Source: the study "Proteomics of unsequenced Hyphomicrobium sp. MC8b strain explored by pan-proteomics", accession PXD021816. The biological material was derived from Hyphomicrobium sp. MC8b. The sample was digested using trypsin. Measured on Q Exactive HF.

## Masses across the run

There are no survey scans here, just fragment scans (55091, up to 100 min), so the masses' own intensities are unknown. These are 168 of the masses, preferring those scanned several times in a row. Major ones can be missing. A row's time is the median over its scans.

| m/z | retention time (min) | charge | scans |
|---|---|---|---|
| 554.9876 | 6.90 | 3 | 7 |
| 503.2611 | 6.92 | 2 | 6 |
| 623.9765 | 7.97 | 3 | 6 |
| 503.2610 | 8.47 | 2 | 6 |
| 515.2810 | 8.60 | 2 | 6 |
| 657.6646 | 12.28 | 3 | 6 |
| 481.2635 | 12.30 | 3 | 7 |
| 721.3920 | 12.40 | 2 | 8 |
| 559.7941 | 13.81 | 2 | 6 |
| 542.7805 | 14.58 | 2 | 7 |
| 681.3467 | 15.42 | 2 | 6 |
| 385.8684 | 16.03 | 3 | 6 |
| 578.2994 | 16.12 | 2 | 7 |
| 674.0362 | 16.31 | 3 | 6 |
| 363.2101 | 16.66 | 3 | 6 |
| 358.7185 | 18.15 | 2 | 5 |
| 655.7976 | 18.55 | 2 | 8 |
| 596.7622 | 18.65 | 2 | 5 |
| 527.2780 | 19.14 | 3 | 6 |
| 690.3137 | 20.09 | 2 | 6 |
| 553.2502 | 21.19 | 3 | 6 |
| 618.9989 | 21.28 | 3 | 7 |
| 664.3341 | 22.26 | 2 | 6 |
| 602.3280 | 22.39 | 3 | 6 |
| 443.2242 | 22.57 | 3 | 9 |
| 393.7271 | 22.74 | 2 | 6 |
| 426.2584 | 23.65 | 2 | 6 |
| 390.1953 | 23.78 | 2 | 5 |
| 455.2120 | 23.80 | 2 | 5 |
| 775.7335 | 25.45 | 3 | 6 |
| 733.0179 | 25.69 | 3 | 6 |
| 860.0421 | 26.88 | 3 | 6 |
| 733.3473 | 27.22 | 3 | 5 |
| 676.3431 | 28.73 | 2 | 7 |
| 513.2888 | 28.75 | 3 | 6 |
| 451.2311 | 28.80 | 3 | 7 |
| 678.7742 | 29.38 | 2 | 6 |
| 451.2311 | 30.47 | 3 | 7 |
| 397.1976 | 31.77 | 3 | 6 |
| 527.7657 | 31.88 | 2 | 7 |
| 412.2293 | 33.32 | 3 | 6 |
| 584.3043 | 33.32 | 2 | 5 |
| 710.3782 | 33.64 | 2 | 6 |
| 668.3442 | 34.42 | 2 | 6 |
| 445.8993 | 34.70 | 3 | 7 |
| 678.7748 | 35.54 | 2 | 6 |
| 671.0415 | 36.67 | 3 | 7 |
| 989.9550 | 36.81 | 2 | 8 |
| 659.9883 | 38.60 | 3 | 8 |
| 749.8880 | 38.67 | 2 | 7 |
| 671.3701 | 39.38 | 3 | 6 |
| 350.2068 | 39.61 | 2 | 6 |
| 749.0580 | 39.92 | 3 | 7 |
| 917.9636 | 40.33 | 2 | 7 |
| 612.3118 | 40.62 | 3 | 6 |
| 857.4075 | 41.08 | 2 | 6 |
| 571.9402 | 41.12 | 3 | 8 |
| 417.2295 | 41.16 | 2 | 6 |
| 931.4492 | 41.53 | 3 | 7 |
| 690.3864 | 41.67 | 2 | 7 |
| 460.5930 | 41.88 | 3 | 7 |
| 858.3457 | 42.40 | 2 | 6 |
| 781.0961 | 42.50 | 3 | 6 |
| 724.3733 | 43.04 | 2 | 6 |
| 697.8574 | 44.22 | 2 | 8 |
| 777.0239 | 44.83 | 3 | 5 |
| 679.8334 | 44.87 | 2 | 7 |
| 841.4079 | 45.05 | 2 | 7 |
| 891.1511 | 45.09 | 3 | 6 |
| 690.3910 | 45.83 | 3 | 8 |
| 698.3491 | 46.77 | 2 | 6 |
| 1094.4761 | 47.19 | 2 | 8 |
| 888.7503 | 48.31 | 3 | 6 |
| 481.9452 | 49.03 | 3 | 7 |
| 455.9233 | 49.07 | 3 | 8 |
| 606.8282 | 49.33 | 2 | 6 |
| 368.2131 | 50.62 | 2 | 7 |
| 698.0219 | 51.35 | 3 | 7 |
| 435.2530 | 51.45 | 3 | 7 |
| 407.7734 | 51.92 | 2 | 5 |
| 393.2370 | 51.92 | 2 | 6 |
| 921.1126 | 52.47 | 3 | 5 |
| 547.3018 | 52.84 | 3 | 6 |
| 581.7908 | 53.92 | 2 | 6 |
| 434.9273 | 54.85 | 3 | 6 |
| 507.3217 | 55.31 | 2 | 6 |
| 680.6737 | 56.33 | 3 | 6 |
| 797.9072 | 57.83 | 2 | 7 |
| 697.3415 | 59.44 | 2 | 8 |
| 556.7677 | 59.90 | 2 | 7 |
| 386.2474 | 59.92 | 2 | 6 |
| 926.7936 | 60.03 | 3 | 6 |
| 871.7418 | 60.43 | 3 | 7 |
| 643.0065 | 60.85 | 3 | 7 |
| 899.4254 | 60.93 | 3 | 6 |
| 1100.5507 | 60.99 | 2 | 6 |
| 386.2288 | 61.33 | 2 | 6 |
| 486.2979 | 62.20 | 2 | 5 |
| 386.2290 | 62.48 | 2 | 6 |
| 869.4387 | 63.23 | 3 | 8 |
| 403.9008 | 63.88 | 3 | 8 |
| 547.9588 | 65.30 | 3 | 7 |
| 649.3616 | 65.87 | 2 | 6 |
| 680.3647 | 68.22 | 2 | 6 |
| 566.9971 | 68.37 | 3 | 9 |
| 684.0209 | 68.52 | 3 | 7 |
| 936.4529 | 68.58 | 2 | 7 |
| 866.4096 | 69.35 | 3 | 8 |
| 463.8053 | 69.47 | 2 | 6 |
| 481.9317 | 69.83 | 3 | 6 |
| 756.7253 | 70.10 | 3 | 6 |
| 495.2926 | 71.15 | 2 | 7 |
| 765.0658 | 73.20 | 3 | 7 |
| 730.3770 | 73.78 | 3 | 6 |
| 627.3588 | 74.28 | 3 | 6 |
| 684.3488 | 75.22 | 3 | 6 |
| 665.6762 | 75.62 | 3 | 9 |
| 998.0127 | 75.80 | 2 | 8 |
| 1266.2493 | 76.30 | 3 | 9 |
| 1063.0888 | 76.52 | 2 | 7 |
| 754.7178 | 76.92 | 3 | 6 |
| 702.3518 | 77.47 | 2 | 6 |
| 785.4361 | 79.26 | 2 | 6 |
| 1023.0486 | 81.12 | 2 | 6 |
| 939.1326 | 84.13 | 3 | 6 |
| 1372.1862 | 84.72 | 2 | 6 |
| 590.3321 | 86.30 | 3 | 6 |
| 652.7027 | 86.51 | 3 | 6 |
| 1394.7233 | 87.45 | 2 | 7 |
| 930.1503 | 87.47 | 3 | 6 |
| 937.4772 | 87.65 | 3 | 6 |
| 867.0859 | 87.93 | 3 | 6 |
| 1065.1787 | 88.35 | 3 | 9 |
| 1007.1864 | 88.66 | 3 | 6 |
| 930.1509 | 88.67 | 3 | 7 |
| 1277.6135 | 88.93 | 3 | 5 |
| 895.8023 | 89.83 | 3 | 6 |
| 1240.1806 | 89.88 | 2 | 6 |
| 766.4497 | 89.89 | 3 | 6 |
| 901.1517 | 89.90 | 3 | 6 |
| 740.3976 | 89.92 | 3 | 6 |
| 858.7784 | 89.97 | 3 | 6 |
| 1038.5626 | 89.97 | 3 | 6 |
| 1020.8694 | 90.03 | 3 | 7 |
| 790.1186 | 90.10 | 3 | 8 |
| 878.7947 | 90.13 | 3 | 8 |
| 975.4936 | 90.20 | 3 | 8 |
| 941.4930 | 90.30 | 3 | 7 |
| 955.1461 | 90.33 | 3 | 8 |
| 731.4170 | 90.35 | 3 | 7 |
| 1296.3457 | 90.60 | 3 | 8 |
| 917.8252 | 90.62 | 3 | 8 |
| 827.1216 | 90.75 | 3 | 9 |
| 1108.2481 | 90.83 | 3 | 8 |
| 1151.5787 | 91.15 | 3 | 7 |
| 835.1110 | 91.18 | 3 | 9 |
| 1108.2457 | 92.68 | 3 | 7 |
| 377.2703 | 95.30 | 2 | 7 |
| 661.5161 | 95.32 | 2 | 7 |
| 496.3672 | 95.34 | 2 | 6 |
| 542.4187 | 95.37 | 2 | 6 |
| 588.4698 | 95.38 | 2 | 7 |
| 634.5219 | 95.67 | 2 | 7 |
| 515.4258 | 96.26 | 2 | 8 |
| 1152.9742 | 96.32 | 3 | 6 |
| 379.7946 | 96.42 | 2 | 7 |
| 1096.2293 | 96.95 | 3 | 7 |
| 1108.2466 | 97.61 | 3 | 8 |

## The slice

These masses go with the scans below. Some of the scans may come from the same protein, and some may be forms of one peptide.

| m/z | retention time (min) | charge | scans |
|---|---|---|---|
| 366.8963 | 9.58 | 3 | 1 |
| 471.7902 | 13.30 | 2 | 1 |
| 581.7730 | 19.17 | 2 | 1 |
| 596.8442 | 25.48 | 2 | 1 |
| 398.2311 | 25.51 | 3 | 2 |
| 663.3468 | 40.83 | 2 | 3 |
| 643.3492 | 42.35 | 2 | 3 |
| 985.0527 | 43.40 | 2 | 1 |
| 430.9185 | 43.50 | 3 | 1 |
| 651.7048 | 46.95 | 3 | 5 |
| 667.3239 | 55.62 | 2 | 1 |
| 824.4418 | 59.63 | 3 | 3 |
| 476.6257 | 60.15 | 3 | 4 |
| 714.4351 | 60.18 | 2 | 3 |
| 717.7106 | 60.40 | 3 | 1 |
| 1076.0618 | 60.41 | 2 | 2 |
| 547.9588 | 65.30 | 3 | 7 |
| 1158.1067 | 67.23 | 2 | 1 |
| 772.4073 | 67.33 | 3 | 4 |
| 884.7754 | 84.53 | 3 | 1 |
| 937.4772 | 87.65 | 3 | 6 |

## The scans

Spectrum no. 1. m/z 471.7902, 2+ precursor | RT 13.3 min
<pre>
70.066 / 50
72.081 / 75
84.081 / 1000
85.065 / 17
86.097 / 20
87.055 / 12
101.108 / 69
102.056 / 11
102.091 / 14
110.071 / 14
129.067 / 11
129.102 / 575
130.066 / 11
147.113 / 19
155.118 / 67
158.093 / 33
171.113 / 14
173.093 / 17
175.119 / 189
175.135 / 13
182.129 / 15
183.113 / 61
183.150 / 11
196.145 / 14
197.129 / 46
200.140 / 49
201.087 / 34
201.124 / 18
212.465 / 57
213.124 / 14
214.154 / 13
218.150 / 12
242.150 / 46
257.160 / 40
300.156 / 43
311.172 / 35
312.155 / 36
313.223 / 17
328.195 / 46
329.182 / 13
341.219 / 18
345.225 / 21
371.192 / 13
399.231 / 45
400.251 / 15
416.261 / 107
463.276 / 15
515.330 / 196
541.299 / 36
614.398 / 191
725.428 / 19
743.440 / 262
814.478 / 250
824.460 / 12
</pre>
Likeliest peptide: KAEVVAAVR
ID confidence: very high
Protein: DUF1153 domain-containing protein (SAMN04488557_0800, A0A1I7MZ14, Hyphomicrobium facile)
Fragment assignments: Imm-V = 72.081; Imm-K-NH3 = 84.081; a1 = 101.108; Imm-E = 102.056; y1-NH3 = 158.093; internal VA = 171.113; internal AE-CO = 173.093; y1 = 175.119; b2-H2O = 182.129; b2-NH3 = 183.113; b2 = 200.140; internal AE = 201.087; internal VAA = 242.150; y2-NH3 = 257.160; internal AEV = 300.156; b3-H2O = 311.172; b3-NH3 = 312.155; y3-NH3 = 328.195; b3 = 329.182; internal VVAA = 341.219; y3 = 345.225; y4-NH3 = 399.231; y4 = 416.261; prec-NH3++ = 463.276; y5 = 515.330; y6 = 614.398; y7-H2O = 725.428; y7 = 743.440; y8 = 814.478

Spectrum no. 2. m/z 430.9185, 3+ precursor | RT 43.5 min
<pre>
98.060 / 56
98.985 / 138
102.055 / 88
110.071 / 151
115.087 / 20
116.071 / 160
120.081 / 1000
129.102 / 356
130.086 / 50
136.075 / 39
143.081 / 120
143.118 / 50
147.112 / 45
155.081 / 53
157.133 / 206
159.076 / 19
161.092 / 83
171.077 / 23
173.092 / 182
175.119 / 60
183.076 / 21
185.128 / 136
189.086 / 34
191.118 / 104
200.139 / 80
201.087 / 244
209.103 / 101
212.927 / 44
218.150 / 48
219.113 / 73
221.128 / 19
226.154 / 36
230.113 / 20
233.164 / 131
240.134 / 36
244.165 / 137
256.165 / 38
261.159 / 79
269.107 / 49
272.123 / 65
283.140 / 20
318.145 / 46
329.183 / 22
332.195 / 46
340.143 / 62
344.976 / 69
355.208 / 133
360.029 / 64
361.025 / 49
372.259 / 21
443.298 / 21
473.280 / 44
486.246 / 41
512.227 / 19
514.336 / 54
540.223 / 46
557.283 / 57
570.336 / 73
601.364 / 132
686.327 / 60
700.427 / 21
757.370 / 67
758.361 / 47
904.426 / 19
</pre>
Likeliest peptide: STFLAAVSAAKPK
ID confidence: very high
Protein: GTPase Obg (obg, A0A1I7MTP6, Hyphomicrobium facile)
Fragment assignments: Imm-F = 120.081; y1-H2O = 129.102; y1-NH3 = 130.086; y1 = 147.112; a2 = 161.092; b2-H2O = 171.077; b2 = 189.086; y2-H2O = 226.154; internal SAA = 230.113; y2 = 244.165; internal LAA = 256.165; b3-H2O = 318.145; internal AAVS = 329.183; internal FLA = 332.195; y3 = 372.259; y4 = 443.298; y5 = 514.336; y6 = 601.364; y7 = 700.427

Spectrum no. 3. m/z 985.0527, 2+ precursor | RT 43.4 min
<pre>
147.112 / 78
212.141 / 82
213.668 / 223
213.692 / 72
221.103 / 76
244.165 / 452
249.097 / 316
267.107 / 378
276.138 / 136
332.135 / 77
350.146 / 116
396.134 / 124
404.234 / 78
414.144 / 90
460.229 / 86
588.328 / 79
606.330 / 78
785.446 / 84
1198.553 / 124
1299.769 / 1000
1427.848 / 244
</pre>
Likeliest peptide: EHM[Oxidation]KKPVIAYIAGLSAPK
ID confidence: high
Protein: Succinate--CoA ligase [ADP-forming] subunit alpha (sucD, A0A1I7NRM8, Hyphomicrobium facile)
Fragment assignments: y1 = 147.112; y2 = 244.165; b2-H2O = 249.097; b2 = 267.107; internal M[Oxidation]K = 276.138; b3-CH4SO = 350.146; b3-H2O = 396.134; internal M[Oxidation]KK = 404.234; b3 = 414.144; y13 = 1299.769; y14 = 1427.848

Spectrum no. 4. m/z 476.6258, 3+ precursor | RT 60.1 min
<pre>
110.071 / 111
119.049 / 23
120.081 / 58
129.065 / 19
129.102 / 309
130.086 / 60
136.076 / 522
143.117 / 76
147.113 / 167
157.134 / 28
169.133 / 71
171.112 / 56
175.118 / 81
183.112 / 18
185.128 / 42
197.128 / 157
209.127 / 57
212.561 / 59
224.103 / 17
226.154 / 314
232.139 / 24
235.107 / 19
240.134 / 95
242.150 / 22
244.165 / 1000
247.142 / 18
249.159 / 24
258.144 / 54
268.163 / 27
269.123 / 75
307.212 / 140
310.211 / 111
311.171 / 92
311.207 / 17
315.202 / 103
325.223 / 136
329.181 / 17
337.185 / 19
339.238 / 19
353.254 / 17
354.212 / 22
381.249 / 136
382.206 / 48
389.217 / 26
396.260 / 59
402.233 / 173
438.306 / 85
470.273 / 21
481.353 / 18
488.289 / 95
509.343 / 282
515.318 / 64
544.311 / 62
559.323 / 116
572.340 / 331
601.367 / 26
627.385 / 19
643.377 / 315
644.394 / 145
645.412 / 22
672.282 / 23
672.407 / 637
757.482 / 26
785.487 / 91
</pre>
Likeliest peptide: KPVIAYIAGLSAPK
ID confidence: very high
Protein: Succinate--CoA ligase [ADP-forming] subunit alpha (sucD, A0A1I7NRM8, Hyphomicrobium facile)
Fragment assignments: internal AG = 129.065; y1-H2O = 129.102; y1-NH3 = 130.086; Imm-Y = 136.076; internal GL-CO = 143.117; y1 = 147.113; internal IA-CO = 157.134; internal PV-CO = 169.133; internal GL = 171.112; internal IA = 185.128; internal PV = 197.128; b2-NH3 = 209.127; b2 = 226.154; internal AY = 235.107; internal GLS-H2O = 240.134; internal IAG = 242.150; y2 = 244.165; y5-H2O++ = 249.159; internal GLS = 258.144; b3-H2O = 307.212; internal PVI = 310.211; y3 = 315.202; b3 = 325.223; internal AGLS = 329.181; internal PVIA = 381.249; y4 = 402.233; b4 = 438.306; b5 = 509.343; y5 = 515.318; internal PVIAY = 544.311; y6 = 572.340; y7 = 643.377; b6 = 672.407; b7 = 785.487

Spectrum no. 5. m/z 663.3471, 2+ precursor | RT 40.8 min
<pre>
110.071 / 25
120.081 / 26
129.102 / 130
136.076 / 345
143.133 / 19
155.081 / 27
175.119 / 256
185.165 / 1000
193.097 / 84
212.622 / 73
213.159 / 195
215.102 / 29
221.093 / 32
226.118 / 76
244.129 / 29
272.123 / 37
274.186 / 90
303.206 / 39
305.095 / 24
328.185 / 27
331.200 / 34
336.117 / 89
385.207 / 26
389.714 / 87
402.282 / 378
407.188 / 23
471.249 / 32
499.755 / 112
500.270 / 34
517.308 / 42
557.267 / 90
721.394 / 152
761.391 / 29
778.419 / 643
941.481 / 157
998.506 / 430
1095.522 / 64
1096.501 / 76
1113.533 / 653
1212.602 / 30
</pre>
Likeliest peptide: LVDGYGGFDKVR
ID confidence: very high
Fragment assignments: Imm-F = 120.081; Imm-Y = 136.076; y1 = 175.119; a2 = 185.165; internal GY-CO = 193.097; b2 = 213.159; internal VD = 215.102; internal GY = 221.093; internal DK = 244.129; internal VDG = 272.123; y2 = 274.186; b3 = 328.185; internal DGY = 336.117; b4 = 385.207; y7++ = 389.714; y3 = 402.282; y8++ = 471.249; y9++ = 499.755; y4 = 517.308; y10++ = 557.267; y6 = 721.394; y7-NH3 = 761.391; y7 = 778.419; y8 = 941.481; y9 = 998.506; y10-H2O = 1095.522; y10-NH3 = 1096.501; y10 = 1113.533; y11 = 1212.602

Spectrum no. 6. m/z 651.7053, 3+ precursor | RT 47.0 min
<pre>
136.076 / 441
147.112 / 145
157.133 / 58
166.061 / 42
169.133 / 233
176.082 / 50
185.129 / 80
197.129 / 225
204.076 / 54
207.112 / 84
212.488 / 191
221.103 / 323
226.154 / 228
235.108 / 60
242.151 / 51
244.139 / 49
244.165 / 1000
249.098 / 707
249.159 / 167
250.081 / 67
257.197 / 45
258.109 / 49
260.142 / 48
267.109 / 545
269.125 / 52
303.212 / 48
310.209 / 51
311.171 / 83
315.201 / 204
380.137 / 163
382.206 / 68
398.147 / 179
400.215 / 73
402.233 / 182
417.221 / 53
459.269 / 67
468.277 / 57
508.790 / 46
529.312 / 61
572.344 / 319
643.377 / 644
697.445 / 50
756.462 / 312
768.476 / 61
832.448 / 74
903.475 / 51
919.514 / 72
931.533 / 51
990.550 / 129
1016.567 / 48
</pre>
Against scan 3, this peptide measures about 16.00 Da lighter. Shared peaks include scan 3's b2, y1 and y2. Moved by the same mass: that scan's b3 to 398.147.
Likeliest peptide: EHMKKPVIAYIAGLSAPK
ID confidence: very high
Protein: Succinate--CoA ligase [ADP-forming] subunit alpha (sucD, A0A1I7NRM8, Hyphomicrobium facile)
Fragment assignments: Imm-Y = 136.076; y1 = 147.112; internal IA-CO = 157.133; internal PV-CO = 169.133; internal IA = 185.129; internal PV = 197.129; internal AY-CO = 207.112; y2-H2O = 226.154; internal AY = 235.108; internal IAG = 242.151; y2 = 244.165; b2-H2O = 249.098; y5-H2O++ = 249.159; internal KK = 257.197; internal MK = 260.142; b2 = 267.109; internal PVI = 310.209; y3 = 315.201; b3-H2O = 380.137; b3 = 398.147; y4 = 402.233; b7-NH3++ = 417.221; b9-H2O++ = 508.790; y6 = 572.344; y7 = 643.377; y8 = 756.462; b7-H2O = 832.448; y9 = 919.514; y10 = 990.550; b9-H2O = 1016.567

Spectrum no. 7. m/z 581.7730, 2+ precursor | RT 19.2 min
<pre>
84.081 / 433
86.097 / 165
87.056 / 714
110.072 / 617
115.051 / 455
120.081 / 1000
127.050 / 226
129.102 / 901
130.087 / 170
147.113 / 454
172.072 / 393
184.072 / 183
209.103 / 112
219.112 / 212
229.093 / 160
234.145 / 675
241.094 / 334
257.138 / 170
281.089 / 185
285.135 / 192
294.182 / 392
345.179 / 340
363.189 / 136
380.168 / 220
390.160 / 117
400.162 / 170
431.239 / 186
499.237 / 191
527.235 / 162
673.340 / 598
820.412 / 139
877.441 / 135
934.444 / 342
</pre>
Likeliest peptide: GGNGGFGNAHFK
ID confidence: very high
Protein: a variant or close relative of GTPase Obg (obg, A0A1I7MTP6, Hyphomicrobium facile)
Fragment assignments: Imm-K-NH3 = 84.081; a2 = 87.056; Imm-H = 110.072; b2 = 115.051; Imm-F = 120.081; y1-H2O = 129.102; y1-NH3 = 130.087; y1 = 147.113; internal GN = 172.072; internal AH = 209.103; b3 = 229.093; internal HF-CO = 257.138; internal HF = 285.135; y2 = 294.182; internal GNAH = 380.168; y3 = 431.239; y6 = 673.340; y7 = 820.412; y8 = 877.441; y9 = 934.444

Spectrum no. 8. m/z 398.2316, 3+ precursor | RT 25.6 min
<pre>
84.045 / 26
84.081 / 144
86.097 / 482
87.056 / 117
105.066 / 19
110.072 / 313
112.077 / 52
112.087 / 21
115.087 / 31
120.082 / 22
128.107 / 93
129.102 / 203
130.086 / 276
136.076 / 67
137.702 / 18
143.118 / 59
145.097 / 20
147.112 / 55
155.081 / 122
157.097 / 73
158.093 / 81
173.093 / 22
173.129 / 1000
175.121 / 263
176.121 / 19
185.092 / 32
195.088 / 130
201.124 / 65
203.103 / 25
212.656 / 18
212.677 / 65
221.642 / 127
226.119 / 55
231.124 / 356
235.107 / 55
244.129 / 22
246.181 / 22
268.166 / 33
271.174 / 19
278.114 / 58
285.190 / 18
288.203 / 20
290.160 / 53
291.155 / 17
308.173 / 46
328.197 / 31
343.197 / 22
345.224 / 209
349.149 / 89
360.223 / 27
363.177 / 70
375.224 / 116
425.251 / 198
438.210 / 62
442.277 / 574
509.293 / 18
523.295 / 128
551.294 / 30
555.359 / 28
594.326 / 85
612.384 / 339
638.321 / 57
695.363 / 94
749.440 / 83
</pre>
Likeliest peptide: SIDKHGLPGLR
ID confidence: very high
Protein: DUF1153 domain-containing protein (SAMN04488557_0800, A0A1I7MZ14, Hyphomicrobium facile)
Fragment assignments: Imm-K-NH3 = 84.081; Imm-L/I = 86.097; Imm-H = 110.072; Imm-R-NH3 = 112.087; internal PG = 155.081; y1-NH3 = 158.093; a2 = 173.129; y1 = 175.121; internal HG = 195.088; b2 = 201.124; y4++ = 221.642; internal DK = 244.129; internal GLP = 268.166; y2-NH3 = 271.174; y2 = 288.203; b5++ = 291.155; internal HGL = 308.173; y3-NH3 = 328.197; y3 = 345.224; y7++ = 375.224; y4-NH3 = 425.251; internal DKHG = 438.210; y4 = 442.277; y5 = 555.359; y6 = 612.384; b6 = 638.321; y7 = 749.440

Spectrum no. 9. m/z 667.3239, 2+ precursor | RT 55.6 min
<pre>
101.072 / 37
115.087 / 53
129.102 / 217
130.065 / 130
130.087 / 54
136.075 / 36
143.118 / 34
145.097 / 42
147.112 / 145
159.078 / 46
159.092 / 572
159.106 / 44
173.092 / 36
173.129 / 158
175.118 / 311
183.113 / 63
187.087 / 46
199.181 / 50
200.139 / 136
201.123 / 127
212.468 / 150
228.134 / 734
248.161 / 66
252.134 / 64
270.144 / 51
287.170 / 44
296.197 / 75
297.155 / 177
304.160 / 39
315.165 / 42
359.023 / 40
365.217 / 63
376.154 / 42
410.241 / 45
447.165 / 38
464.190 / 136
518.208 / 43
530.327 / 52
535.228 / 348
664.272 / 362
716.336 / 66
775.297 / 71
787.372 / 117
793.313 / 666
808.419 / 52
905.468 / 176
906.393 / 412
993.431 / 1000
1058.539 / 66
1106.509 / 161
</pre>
Likeliest peptide: GGLLSIEEAC[Carbamidomethyl]ER
ID confidence: very high
Protein: DUF1153 domain-containing protein (SAMN04488557_0800, A0A1I7MZ14, Hyphomicrobium facile)
Fragment assignments: internal LS-CO = 173.129; y1 = 175.118; internal LS-H2O = 183.113; a3 = 200.139; internal LS = 201.123; b3 = 228.134; y2 = 304.160; b5-H2O = 410.241; y3-NH3 = 447.165; y3 = 464.190; y4 = 535.228; y5 = 664.272; y6-H2O = 775.297; y6 = 793.313; y7 = 906.393; y8 = 993.431; y9 = 1106.509

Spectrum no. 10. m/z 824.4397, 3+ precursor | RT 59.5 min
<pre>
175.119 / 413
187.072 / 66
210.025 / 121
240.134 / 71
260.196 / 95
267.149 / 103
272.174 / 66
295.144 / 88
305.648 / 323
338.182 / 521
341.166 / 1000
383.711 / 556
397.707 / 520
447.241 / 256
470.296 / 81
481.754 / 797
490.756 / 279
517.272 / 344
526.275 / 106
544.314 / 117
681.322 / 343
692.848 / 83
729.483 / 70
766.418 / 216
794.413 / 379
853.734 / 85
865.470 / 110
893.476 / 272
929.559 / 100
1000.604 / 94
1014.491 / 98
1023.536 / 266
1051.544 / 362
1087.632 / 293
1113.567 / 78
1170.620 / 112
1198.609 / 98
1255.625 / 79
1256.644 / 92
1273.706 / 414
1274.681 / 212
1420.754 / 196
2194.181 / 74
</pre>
Likeliest peptide: RMGHAGAIVSAFGESAAEKVEILK
ID confidence: very high
Protein: Succinate--CoA ligase [ADP-forming] subunit alpha (sucD, A0A1I7NRM8, Hyphomicrobium facile)
Fragment assignments: internal GE = 187.072; y2 = 260.196; b6++ = 305.648; b7++ = 341.166; b8++ = 397.707; b9++ = 447.241; internal KVEI = 470.296; b10-H2O++ = 481.754; b10++ = 490.756; b11-H2O++ = 517.272; b11++ = 526.275; y10++ = 544.314; b7 = 681.322; b14++ = 692.848; y6 = 729.483; b8 = 794.413; b9 = 893.476; y8 = 929.559; y9 = 1000.604; b11 = 1051.544; y10 = 1087.632; a12 = 1170.620; b12 = 1198.609; b13 = 1255.625; y12 = 1273.706; y13 = 1420.754

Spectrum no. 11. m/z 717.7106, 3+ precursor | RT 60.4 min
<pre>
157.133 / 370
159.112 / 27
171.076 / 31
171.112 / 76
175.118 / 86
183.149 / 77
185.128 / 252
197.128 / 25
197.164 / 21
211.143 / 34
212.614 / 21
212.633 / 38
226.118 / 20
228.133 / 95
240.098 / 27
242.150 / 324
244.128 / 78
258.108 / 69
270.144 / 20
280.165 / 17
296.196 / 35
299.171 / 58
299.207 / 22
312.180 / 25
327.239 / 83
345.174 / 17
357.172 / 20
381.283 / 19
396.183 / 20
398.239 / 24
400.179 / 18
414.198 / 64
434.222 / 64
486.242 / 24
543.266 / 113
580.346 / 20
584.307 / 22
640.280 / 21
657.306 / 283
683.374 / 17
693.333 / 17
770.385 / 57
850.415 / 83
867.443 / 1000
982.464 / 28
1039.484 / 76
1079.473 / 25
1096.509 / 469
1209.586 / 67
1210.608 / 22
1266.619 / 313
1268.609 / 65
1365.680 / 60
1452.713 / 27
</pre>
Likeliest peptide: ALGIGVSTSVGIGGDPINGSSHR
ID confidence: very high
Protein: Succinate--CoA ligase [ADP-forming] subunit alpha (sucD, A0A1I7NRM8, Hyphomicrobium facile)
Fragment assignments: a2 = 157.133; internal LG = 171.112; y1 = 175.118; internal PI-CO = 183.149; b2 = 185.128; internal PI = 211.143; internal GVS-H2O = 226.118; internal IN = 228.133; b3 = 242.150; internal GVS = 244.128; y2 = 312.180; internal GVST = 345.174; y8++ = 434.222; y4 = 486.242; y5 = 543.266; b7-H2O = 580.346; y6-NH3 = 640.280; y6 = 657.306; y7 = 770.385; y8-NH3 = 850.415; y8 = 867.443; y9 = 982.464; y10 = 1039.484; y11-NH3 = 1079.473; y11 = 1096.509; y12 = 1209.586; y13 = 1266.619; y14 = 1365.680; y15 = 1452.713

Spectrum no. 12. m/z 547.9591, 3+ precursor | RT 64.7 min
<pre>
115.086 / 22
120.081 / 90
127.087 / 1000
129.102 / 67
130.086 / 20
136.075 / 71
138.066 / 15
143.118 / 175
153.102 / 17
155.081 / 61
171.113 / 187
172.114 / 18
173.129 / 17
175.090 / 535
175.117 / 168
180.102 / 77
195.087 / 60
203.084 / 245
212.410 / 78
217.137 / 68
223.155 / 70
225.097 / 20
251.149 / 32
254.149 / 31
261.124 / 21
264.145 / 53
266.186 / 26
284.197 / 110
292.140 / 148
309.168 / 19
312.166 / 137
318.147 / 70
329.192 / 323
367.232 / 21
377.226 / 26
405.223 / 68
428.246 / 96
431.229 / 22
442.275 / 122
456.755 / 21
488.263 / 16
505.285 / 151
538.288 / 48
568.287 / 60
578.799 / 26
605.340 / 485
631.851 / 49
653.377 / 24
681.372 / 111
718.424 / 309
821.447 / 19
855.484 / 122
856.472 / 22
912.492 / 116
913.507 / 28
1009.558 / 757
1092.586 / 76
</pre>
Likeliest peptide: AMLGIM[Oxidation]PGHIYLPGR
ID confidence: very high
Protein: Succinate--CoA ligase [ADP-forming] subunit alpha (sucD, A0A1I7NRM8, Hyphomicrobium facile)
Fragment assignments: internal PG-CO = 127.087; Imm-Y = 136.075; internal LG-CO = 143.118; internal PG = 155.081; internal LG = 171.113; internal LG isotope = 172.114; a2 = 175.090; y1 = 175.117; internal GH = 195.087; b2 = 203.084; internal HI-CO = 223.155; internal HI = 251.149; internal IM[Oxidation] = 261.124; internal LGI = 284.197; internal PGH = 292.140; y3-NH3 = 312.166; internal GIM[Oxidation] = 318.147; y3 = 329.192; internal PGHI = 405.223; y7++ = 428.246; internal LGIM[Oxidation] = 431.229; y4 = 442.275; y8++ = 456.755; y9++ = 505.285; internal PGHIY = 568.287; y10++ = 578.799; y5 = 605.340; internal PGHIYL = 681.372; y6 = 718.424; y7 = 855.484; y9 = 1009.558; y10-CH4SO = 1092.586

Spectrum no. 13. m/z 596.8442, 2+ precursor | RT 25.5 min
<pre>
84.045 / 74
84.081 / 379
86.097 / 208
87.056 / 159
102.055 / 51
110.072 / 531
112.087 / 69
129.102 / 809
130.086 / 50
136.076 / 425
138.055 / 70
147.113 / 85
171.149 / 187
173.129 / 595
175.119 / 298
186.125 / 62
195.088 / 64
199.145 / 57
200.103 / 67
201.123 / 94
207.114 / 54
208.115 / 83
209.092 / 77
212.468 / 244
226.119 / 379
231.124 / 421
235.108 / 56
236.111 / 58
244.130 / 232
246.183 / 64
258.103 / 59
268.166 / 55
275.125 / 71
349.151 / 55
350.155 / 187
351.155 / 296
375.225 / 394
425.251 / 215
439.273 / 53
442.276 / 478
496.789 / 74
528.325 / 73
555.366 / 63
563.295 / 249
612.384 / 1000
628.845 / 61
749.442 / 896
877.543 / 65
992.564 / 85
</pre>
The same neutral mass as scan 8, in a different charge state and at about the same time. Recurring here: scan 8's b2, y1, y4, y5, y6, y7 and y7++.
Likeliest peptide: SIDKHGLPGLR
ID confidence: very high
Protein: DUF1153 domain-containing protein (SAMN04488557_0800, A0A1I7MZ14, Hyphomicrobium facile)
Fragment assignments: Imm-K-NH3 = 84.081; Imm-L/I = 86.097; Imm-H = 110.072; Imm-R-NH3 = 112.087; a2 = 173.129; y1 = 175.119; internal HG = 195.088; b2 = 201.123; internal DK = 244.130; internal GLP = 268.166; y7++ = 375.225; y4-NH3 = 425.251; y8++ = 439.273; y4 = 442.276; y9++ = 496.789; y5 = 555.366; b5-H2O = 563.295; y6 = 612.384; y7 = 749.442; y8 = 877.543; y9 = 992.564

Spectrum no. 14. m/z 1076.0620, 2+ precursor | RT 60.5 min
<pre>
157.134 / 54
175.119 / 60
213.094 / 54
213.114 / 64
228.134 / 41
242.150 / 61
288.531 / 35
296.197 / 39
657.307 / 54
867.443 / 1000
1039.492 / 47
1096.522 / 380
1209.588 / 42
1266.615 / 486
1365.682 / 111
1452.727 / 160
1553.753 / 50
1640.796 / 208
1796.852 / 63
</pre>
Same neutral mass as scan 11, at another charge and at about the same time. Recurring here: that scan's y6, y8, y10, y11, y12, y13, y14 and y15.
Likeliest peptide: ALGIGVSTSVGIGGDPINGSSHR
ID confidence: very high
Protein: Succinate--CoA ligase [ADP-forming] subunit alpha (sucD, A0A1I7NRM8, Hyphomicrobium facile)
Fragment assignments: a2 = 157.134; y1 = 175.119; internal IN = 228.134; b3 = 242.150; y6 = 657.307; y8 = 867.443; y10 = 1039.492; y11 = 1096.522; y12 = 1209.588; y13 = 1266.615; y14 = 1365.682; y15 = 1452.727; y16 = 1553.753; y17 = 1640.796

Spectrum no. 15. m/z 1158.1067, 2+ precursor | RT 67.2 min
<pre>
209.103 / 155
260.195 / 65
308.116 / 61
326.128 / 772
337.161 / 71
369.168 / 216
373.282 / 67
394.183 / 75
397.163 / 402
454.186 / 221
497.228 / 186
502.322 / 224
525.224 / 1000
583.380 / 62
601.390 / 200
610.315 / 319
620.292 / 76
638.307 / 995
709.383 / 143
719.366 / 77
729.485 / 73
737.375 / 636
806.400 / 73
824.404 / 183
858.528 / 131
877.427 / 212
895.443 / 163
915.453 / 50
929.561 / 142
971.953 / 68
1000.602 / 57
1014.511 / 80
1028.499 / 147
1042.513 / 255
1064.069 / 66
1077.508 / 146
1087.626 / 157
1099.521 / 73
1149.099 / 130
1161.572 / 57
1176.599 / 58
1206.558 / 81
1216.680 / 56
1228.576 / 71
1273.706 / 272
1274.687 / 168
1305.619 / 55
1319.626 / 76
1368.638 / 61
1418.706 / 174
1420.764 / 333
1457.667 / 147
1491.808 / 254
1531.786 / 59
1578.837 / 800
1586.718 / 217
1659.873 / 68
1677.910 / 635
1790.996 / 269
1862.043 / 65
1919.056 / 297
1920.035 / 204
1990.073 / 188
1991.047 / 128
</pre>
Compared with scan 10, this peptide measures about 156.10 Da lighter. Shared peaks include that scan's y2, y6, y8, y9, y10, y12 and y13. Moved by the same mass: that scan's b7 to 525.224 (b6 here), b8 to 638.307 (b7 here), b9 to 737.375 (b8 here), b11 to 895.443 (b10 here), b12 to 1042.513 (b11 here).
Likeliest peptide: MGHAGAIVSAFGESAAEKVEILK
ID confidence: very high
Protein: Succinate--CoA ligase [ADP-forming] subunit alpha (sucD, A0A1I7NRM8, Hyphomicrobium facile)
Fragment assignments: internal HA = 209.103; y2 = 260.195; b3-H2O = 308.116; b3 = 326.128; internal HAGA = 337.161; a4 = 369.168; y3 = 373.282; b4 = 397.163; b5 = 454.186; a6 = 497.228; y4 = 502.322; b6 = 525.224; y5-H2O = 583.380; y5 = 601.390; a7 = 610.315; b7-H2O = 620.292; b7 = 638.307; a8 = 709.383; b8-H2O = 719.366; y6 = 729.485; b8 = 737.375; b9-H2O = 806.400; b9 = 824.404; y7 = 858.528; b10-H2O = 877.427; b10 = 895.443; y8 = 929.561; b20++ = 971.953; y9 = 1000.602; a11 = 1014.511; b21++ = 1028.499; b11 = 1042.513; y21++ = 1064.069; y10 = 1087.626; b12 = 1099.521; prec-H2O++ = 1149.099; y11 = 1216.680; b13 = 1228.576; y12 = 1273.706; b15-H2O = 1368.638; y13 = 1420.764; b16 = 1457.667; y14 = 1491.808; y15 = 1578.837; b17 = 1586.718; y16-H2O = 1659.873; y16 = 1677.910; y17 = 1790.996; y18 = 1862.043; y19 = 1919.056; y20 = 1990.073

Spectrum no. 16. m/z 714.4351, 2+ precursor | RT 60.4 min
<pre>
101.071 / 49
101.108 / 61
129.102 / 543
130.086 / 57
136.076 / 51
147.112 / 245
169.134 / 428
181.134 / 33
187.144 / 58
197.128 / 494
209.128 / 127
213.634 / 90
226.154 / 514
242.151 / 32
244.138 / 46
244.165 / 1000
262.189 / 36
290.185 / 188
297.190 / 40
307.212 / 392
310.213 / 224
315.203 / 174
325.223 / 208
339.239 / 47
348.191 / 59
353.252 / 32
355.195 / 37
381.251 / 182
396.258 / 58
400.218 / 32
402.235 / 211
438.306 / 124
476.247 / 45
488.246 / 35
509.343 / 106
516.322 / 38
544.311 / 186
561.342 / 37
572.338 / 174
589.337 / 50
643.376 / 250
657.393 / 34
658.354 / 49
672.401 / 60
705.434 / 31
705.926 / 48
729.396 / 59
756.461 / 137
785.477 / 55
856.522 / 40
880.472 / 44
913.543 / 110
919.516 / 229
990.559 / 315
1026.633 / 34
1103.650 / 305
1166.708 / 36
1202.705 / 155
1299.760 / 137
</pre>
The same neutral mass as scan 4, at another charge and at about the same time. The peaks in common include that scan's b5, b6, y1, y2, y3, y4, y6 and y7.
Likeliest peptide: KPVIAYIAGLSAPK
ID confidence: very high
Protein: Succinate--CoA ligase [ADP-forming] subunit alpha (sucD, A0A1I7NRM8, Hyphomicrobium facile)
Fragment assignments: a1 = 101.108; y1-H2O = 129.102; y1-NH3 = 130.086; Imm-Y = 136.076; y1 = 147.112; internal PV-CO = 169.134; internal PV = 197.128; b2-NH3 = 209.128; b2 = 226.154; internal IAG = 242.151; y2 = 244.165; y3-H2O = 297.190; b3-H2O = 307.212; internal PVI = 310.213; y3 = 315.203; b3 = 325.223; internal IAY = 348.191; internal PVIA = 381.251; y4 = 402.235; b4 = 438.306; b5 = 509.343; internal PVIAY = 544.311; y6 = 572.338; y7 = 643.376; internal PVIAYI = 657.393; b6 = 672.401; prec-H2O++ = 705.434; prec-NH3++ = 705.926; y8 = 756.461; b8 = 856.522; b9 = 913.543; y9 = 919.516; y10 = 990.559; b10 = 1026.633; y11 = 1103.650; y12 = 1202.705; y13 = 1299.760

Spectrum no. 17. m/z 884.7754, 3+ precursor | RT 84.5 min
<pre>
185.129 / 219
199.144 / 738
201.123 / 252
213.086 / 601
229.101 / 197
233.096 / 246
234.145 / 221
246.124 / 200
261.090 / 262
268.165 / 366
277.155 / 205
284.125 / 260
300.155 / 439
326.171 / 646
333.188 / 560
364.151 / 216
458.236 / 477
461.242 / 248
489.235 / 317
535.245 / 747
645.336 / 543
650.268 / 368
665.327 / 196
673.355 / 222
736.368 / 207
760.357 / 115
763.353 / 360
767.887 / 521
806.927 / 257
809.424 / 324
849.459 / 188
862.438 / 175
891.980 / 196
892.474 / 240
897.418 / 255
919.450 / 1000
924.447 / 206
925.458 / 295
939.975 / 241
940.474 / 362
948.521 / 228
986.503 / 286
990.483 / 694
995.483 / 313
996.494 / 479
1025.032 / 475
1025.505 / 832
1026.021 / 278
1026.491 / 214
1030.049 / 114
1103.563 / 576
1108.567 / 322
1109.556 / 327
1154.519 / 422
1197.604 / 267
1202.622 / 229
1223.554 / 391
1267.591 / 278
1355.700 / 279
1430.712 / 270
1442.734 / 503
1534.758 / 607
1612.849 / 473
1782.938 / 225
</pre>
Likeliest peptide: AGDVDFVLADIPGLIEGAHDGAGLGDR selected as M+2
ID confidence: low
Protein: GTPase Obg (obg, A0A1I7MTP6, Hyphomicrobium facile), if the peptide is right
Fragment assignments: y7 = 645.336; y8 = 760.357; y16++ = 767.887; y9 = 897.418; y12 = 1154.519; y13 = 1267.591; y16 = 1534.758

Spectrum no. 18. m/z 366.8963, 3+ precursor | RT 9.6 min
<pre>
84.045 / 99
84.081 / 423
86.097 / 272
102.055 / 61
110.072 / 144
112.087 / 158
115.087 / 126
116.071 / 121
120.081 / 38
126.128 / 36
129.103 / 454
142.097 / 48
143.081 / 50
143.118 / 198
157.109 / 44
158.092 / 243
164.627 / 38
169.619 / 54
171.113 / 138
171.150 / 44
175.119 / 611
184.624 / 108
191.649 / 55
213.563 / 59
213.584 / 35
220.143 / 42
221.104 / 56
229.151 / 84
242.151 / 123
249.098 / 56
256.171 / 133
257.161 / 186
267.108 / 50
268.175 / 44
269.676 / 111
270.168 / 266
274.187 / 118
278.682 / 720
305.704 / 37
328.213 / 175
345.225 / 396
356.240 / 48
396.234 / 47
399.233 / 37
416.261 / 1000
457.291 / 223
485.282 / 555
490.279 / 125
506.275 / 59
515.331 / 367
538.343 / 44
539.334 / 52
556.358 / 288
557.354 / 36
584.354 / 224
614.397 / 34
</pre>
Against scan 1, this peptide measures about 156.10 Da heavier. Recurring here: scan 1's y1, y3, y4, y5 and y6. Moved by the same mass: scan 1's b2 to 356.240 (b3 here), b3 to 485.282 (b4 here).
Likeliest peptide: RKAEVVAAVR
ID confidence: very high
Protein: DUF1153 domain-containing protein (SAMN04488557_0800, A0A1I7MZ14, Hyphomicrobium facile)
Fragment assignments: Imm-E-H2O = 84.045; Imm-K-NH3 = 84.081; Imm-E = 102.055; Imm-R-NH3 = 112.087; internal AA-CO = 115.087; internal AA = 143.081; internal VA-CO = 143.118; y1-H2O = 157.109; y1-NH3 = 158.092; b3-H2O++ = 169.619; internal VA = 171.113; y1 = 175.119; internal VAA = 242.151; y2-NH3 = 257.161; b2-NH3 = 268.175; y2 = 274.187; y3 = 345.225; b3 = 356.240; y4-NH3 = 399.233; y4 = 416.261; a4 = 457.291; b4 = 485.282; y5 = 515.331; a5 = 556.358; b5 = 584.354; y6 = 614.397

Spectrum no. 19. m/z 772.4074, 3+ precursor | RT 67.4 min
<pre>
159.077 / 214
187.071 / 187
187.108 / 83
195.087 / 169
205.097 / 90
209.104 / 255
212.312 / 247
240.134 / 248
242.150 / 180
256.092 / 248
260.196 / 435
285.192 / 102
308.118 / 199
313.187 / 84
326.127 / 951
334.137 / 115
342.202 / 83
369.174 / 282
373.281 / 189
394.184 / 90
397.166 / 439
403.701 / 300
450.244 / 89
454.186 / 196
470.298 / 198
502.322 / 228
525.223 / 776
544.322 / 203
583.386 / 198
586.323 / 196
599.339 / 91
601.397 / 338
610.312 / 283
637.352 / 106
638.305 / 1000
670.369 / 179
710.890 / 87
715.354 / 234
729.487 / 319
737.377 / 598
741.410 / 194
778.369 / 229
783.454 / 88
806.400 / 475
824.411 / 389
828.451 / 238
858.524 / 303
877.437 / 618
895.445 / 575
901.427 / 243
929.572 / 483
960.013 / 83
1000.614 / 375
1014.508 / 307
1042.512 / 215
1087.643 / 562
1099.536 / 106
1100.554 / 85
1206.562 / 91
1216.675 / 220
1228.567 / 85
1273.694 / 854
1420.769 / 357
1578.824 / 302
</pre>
Same neutral mass as scan 15, in a different charge state and at about the same time. Shared peaks include that scan's y7, y8, y9, y10, y11, y12, y13 and y15.
Likeliest peptide: MGHAGAIVSAFGESAAEKVEILK
ID confidence: very high
Protein: Succinate--CoA ligase [ADP-forming] subunit alpha (sucD, A0A1I7NRM8, Hyphomicrobium facile)
Fragment assignments: internal SA = 159.077; internal GE = 187.071; internal VS = 187.108; internal GH = 195.087; internal FG = 205.097; internal HA = 209.104; internal GAI = 242.150; y2 = 260.196; b3-H2O = 308.118; internal AGAI = 313.187; b3 = 326.127; internal FGE = 334.137; internal VEI = 342.202; y3 = 373.281; b4 = 397.166; b9-H2O++ = 403.701; b5 = 454.186; internal KVEI = 470.298; y4 = 502.322; b6 = 525.223; y10++ = 544.322; y5-H2O = 583.386; y5 = 601.397; a7 = 610.312; y12++ = 637.352; b7 = 638.305; y13++ = 710.890; y6 = 729.487; b8 = 737.377; b9-H2O = 806.400; b9 = 824.411; y7 = 858.524; b10-H2O = 877.437; b10 = 895.445; y8 = 929.572; y9 = 1000.614; b11 = 1042.512; y10 = 1087.643; b12 = 1099.536; y11 = 1216.675; b13 = 1228.567; y12 = 1273.694; y13 = 1420.769; y15 = 1578.824

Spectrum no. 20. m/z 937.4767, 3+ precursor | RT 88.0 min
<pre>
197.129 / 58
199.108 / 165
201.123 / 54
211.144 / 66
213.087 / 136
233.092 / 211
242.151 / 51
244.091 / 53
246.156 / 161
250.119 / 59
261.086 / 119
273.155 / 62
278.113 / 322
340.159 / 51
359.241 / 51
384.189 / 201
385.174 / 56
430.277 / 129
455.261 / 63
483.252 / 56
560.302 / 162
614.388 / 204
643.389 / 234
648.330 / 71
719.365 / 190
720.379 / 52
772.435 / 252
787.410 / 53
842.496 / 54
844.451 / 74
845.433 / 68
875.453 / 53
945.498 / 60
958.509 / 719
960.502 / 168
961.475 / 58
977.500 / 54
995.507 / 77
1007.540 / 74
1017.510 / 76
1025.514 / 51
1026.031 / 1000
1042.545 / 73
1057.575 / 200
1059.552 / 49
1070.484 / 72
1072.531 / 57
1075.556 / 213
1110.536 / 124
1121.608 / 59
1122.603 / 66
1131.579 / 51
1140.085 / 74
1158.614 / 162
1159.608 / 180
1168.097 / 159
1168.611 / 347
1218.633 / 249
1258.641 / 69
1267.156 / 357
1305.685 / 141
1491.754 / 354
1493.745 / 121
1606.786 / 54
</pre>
Likeliest peptide: unidentified

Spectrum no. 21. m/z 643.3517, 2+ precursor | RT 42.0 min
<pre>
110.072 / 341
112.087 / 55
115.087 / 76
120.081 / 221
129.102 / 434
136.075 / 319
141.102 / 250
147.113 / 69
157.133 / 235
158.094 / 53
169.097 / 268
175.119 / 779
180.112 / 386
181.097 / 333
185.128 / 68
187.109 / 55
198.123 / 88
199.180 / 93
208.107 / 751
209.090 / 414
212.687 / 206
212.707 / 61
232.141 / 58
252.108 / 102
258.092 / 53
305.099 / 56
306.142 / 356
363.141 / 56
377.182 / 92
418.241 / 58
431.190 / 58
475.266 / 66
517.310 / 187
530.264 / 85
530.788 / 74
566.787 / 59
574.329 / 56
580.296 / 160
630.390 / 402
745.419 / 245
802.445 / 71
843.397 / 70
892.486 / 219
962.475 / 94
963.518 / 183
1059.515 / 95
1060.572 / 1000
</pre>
Likeliest peptide: IIPC[Carbamidomethyl]LDVKDGR
ID confidence: very high
Protein: Imidazole glycerol phosphate synthase subunit HisF (hisF, A0A1I7NT84, Hyphomicrobium facile)
Fragment assignments: Imm-R-NH3 = 112.087; y1-NH3 = 158.094; y1 = 175.119; a2 = 199.180; y2 = 232.141; y4 = 475.266; y9++ = 530.264; y5 = 574.329; y7 = 802.445; y8 = 962.475; y9 = 1059.515

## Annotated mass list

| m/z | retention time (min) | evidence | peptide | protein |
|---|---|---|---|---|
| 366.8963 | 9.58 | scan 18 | RKAEVVAAVR | DUF1153 domain-containing protein (A0A1I7MZ14) |
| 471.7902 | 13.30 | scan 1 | KAEVVAAVR | DUF1153 domain-containing protein (A0A1I7MZ14) |
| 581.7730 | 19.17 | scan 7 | GGNGGFGNAHFK | a variant or close relative of obg |
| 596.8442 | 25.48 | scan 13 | SIDKHGLPGLR | DUF1153 domain-containing protein (A0A1I7MZ14) |
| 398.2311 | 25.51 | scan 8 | SIDKHGLPGLR | DUF1153 domain-containing protein (A0A1I7MZ14) |
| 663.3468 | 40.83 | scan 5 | LVDGYGGFDKVR | - |
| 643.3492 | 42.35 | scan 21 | IIPC[Carbamidomethyl]LDVKDGR | hisF |
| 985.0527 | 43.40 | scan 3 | EHM[Oxidation]KKPVIAYIAGLSAPK | sucD |
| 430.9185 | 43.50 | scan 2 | STFLAAVSAAKPK | obg |
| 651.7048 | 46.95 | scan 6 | EHMKKPVIAYIAGLSAPK | sucD |
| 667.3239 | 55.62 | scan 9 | GGLLSIEEAC[Carbamidomethyl]ER | DUF1153 domain-containing protein (A0A1I7MZ14) |
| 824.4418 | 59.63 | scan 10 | RMGHAGAIVSAFGESAAEKVEILK | sucD |
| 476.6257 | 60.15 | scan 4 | KPVIAYIAGLSAPK | sucD |
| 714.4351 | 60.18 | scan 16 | KPVIAYIAGLSAPK | sucD |
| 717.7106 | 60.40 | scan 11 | ALGIGVSTSVGIGGDPINGSSHR | sucD |
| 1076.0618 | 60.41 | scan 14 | ALGIGVSTSVGIGGDPINGSSHR | sucD |
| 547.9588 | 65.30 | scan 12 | AMLGIM[Oxidation]PGHIYLPGR | sucD |
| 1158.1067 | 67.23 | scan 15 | MGHAGAIVSAFGESAAEKVEILK | sucD |
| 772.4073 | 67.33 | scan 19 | MGHAGAIVSAFGESAAEKVEILK | sucD |
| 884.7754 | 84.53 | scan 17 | AGDVDFVLADIPGLIEGAHDGAGLGDR selected as M+2 (uncertain) | obg, if the peptide is right |
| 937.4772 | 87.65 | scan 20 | unknown | - |

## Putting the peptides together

- Scans 1, 8, 9, 13 and 18: 4 peptides of DUF1153 domain-containing protein (SAMN04488557_0800, A0A1I7MZ14, Hyphomicrobium facile). These scans cover residues 38-59 and 73-83 of its 92 residues.
- Scans 2 and 7: 2 peptides of GTPase Obg (obg, A0A1I7MTP6, Hyphomicrobium facile) or of its close relatives. Scan 17 may belong here too.
- Scans 3, 4, 6, 10, 11, 12, 14, 15, 16 and 19: 6 peptides of Succinate--CoA ligase [ADP-forming] subunit alpha (sucD, A0A1I7NRM8, Hyphomicrobium facile). These scans cover residues 137-151, 171-193, 228-245 and 248-271 of its 299 residues.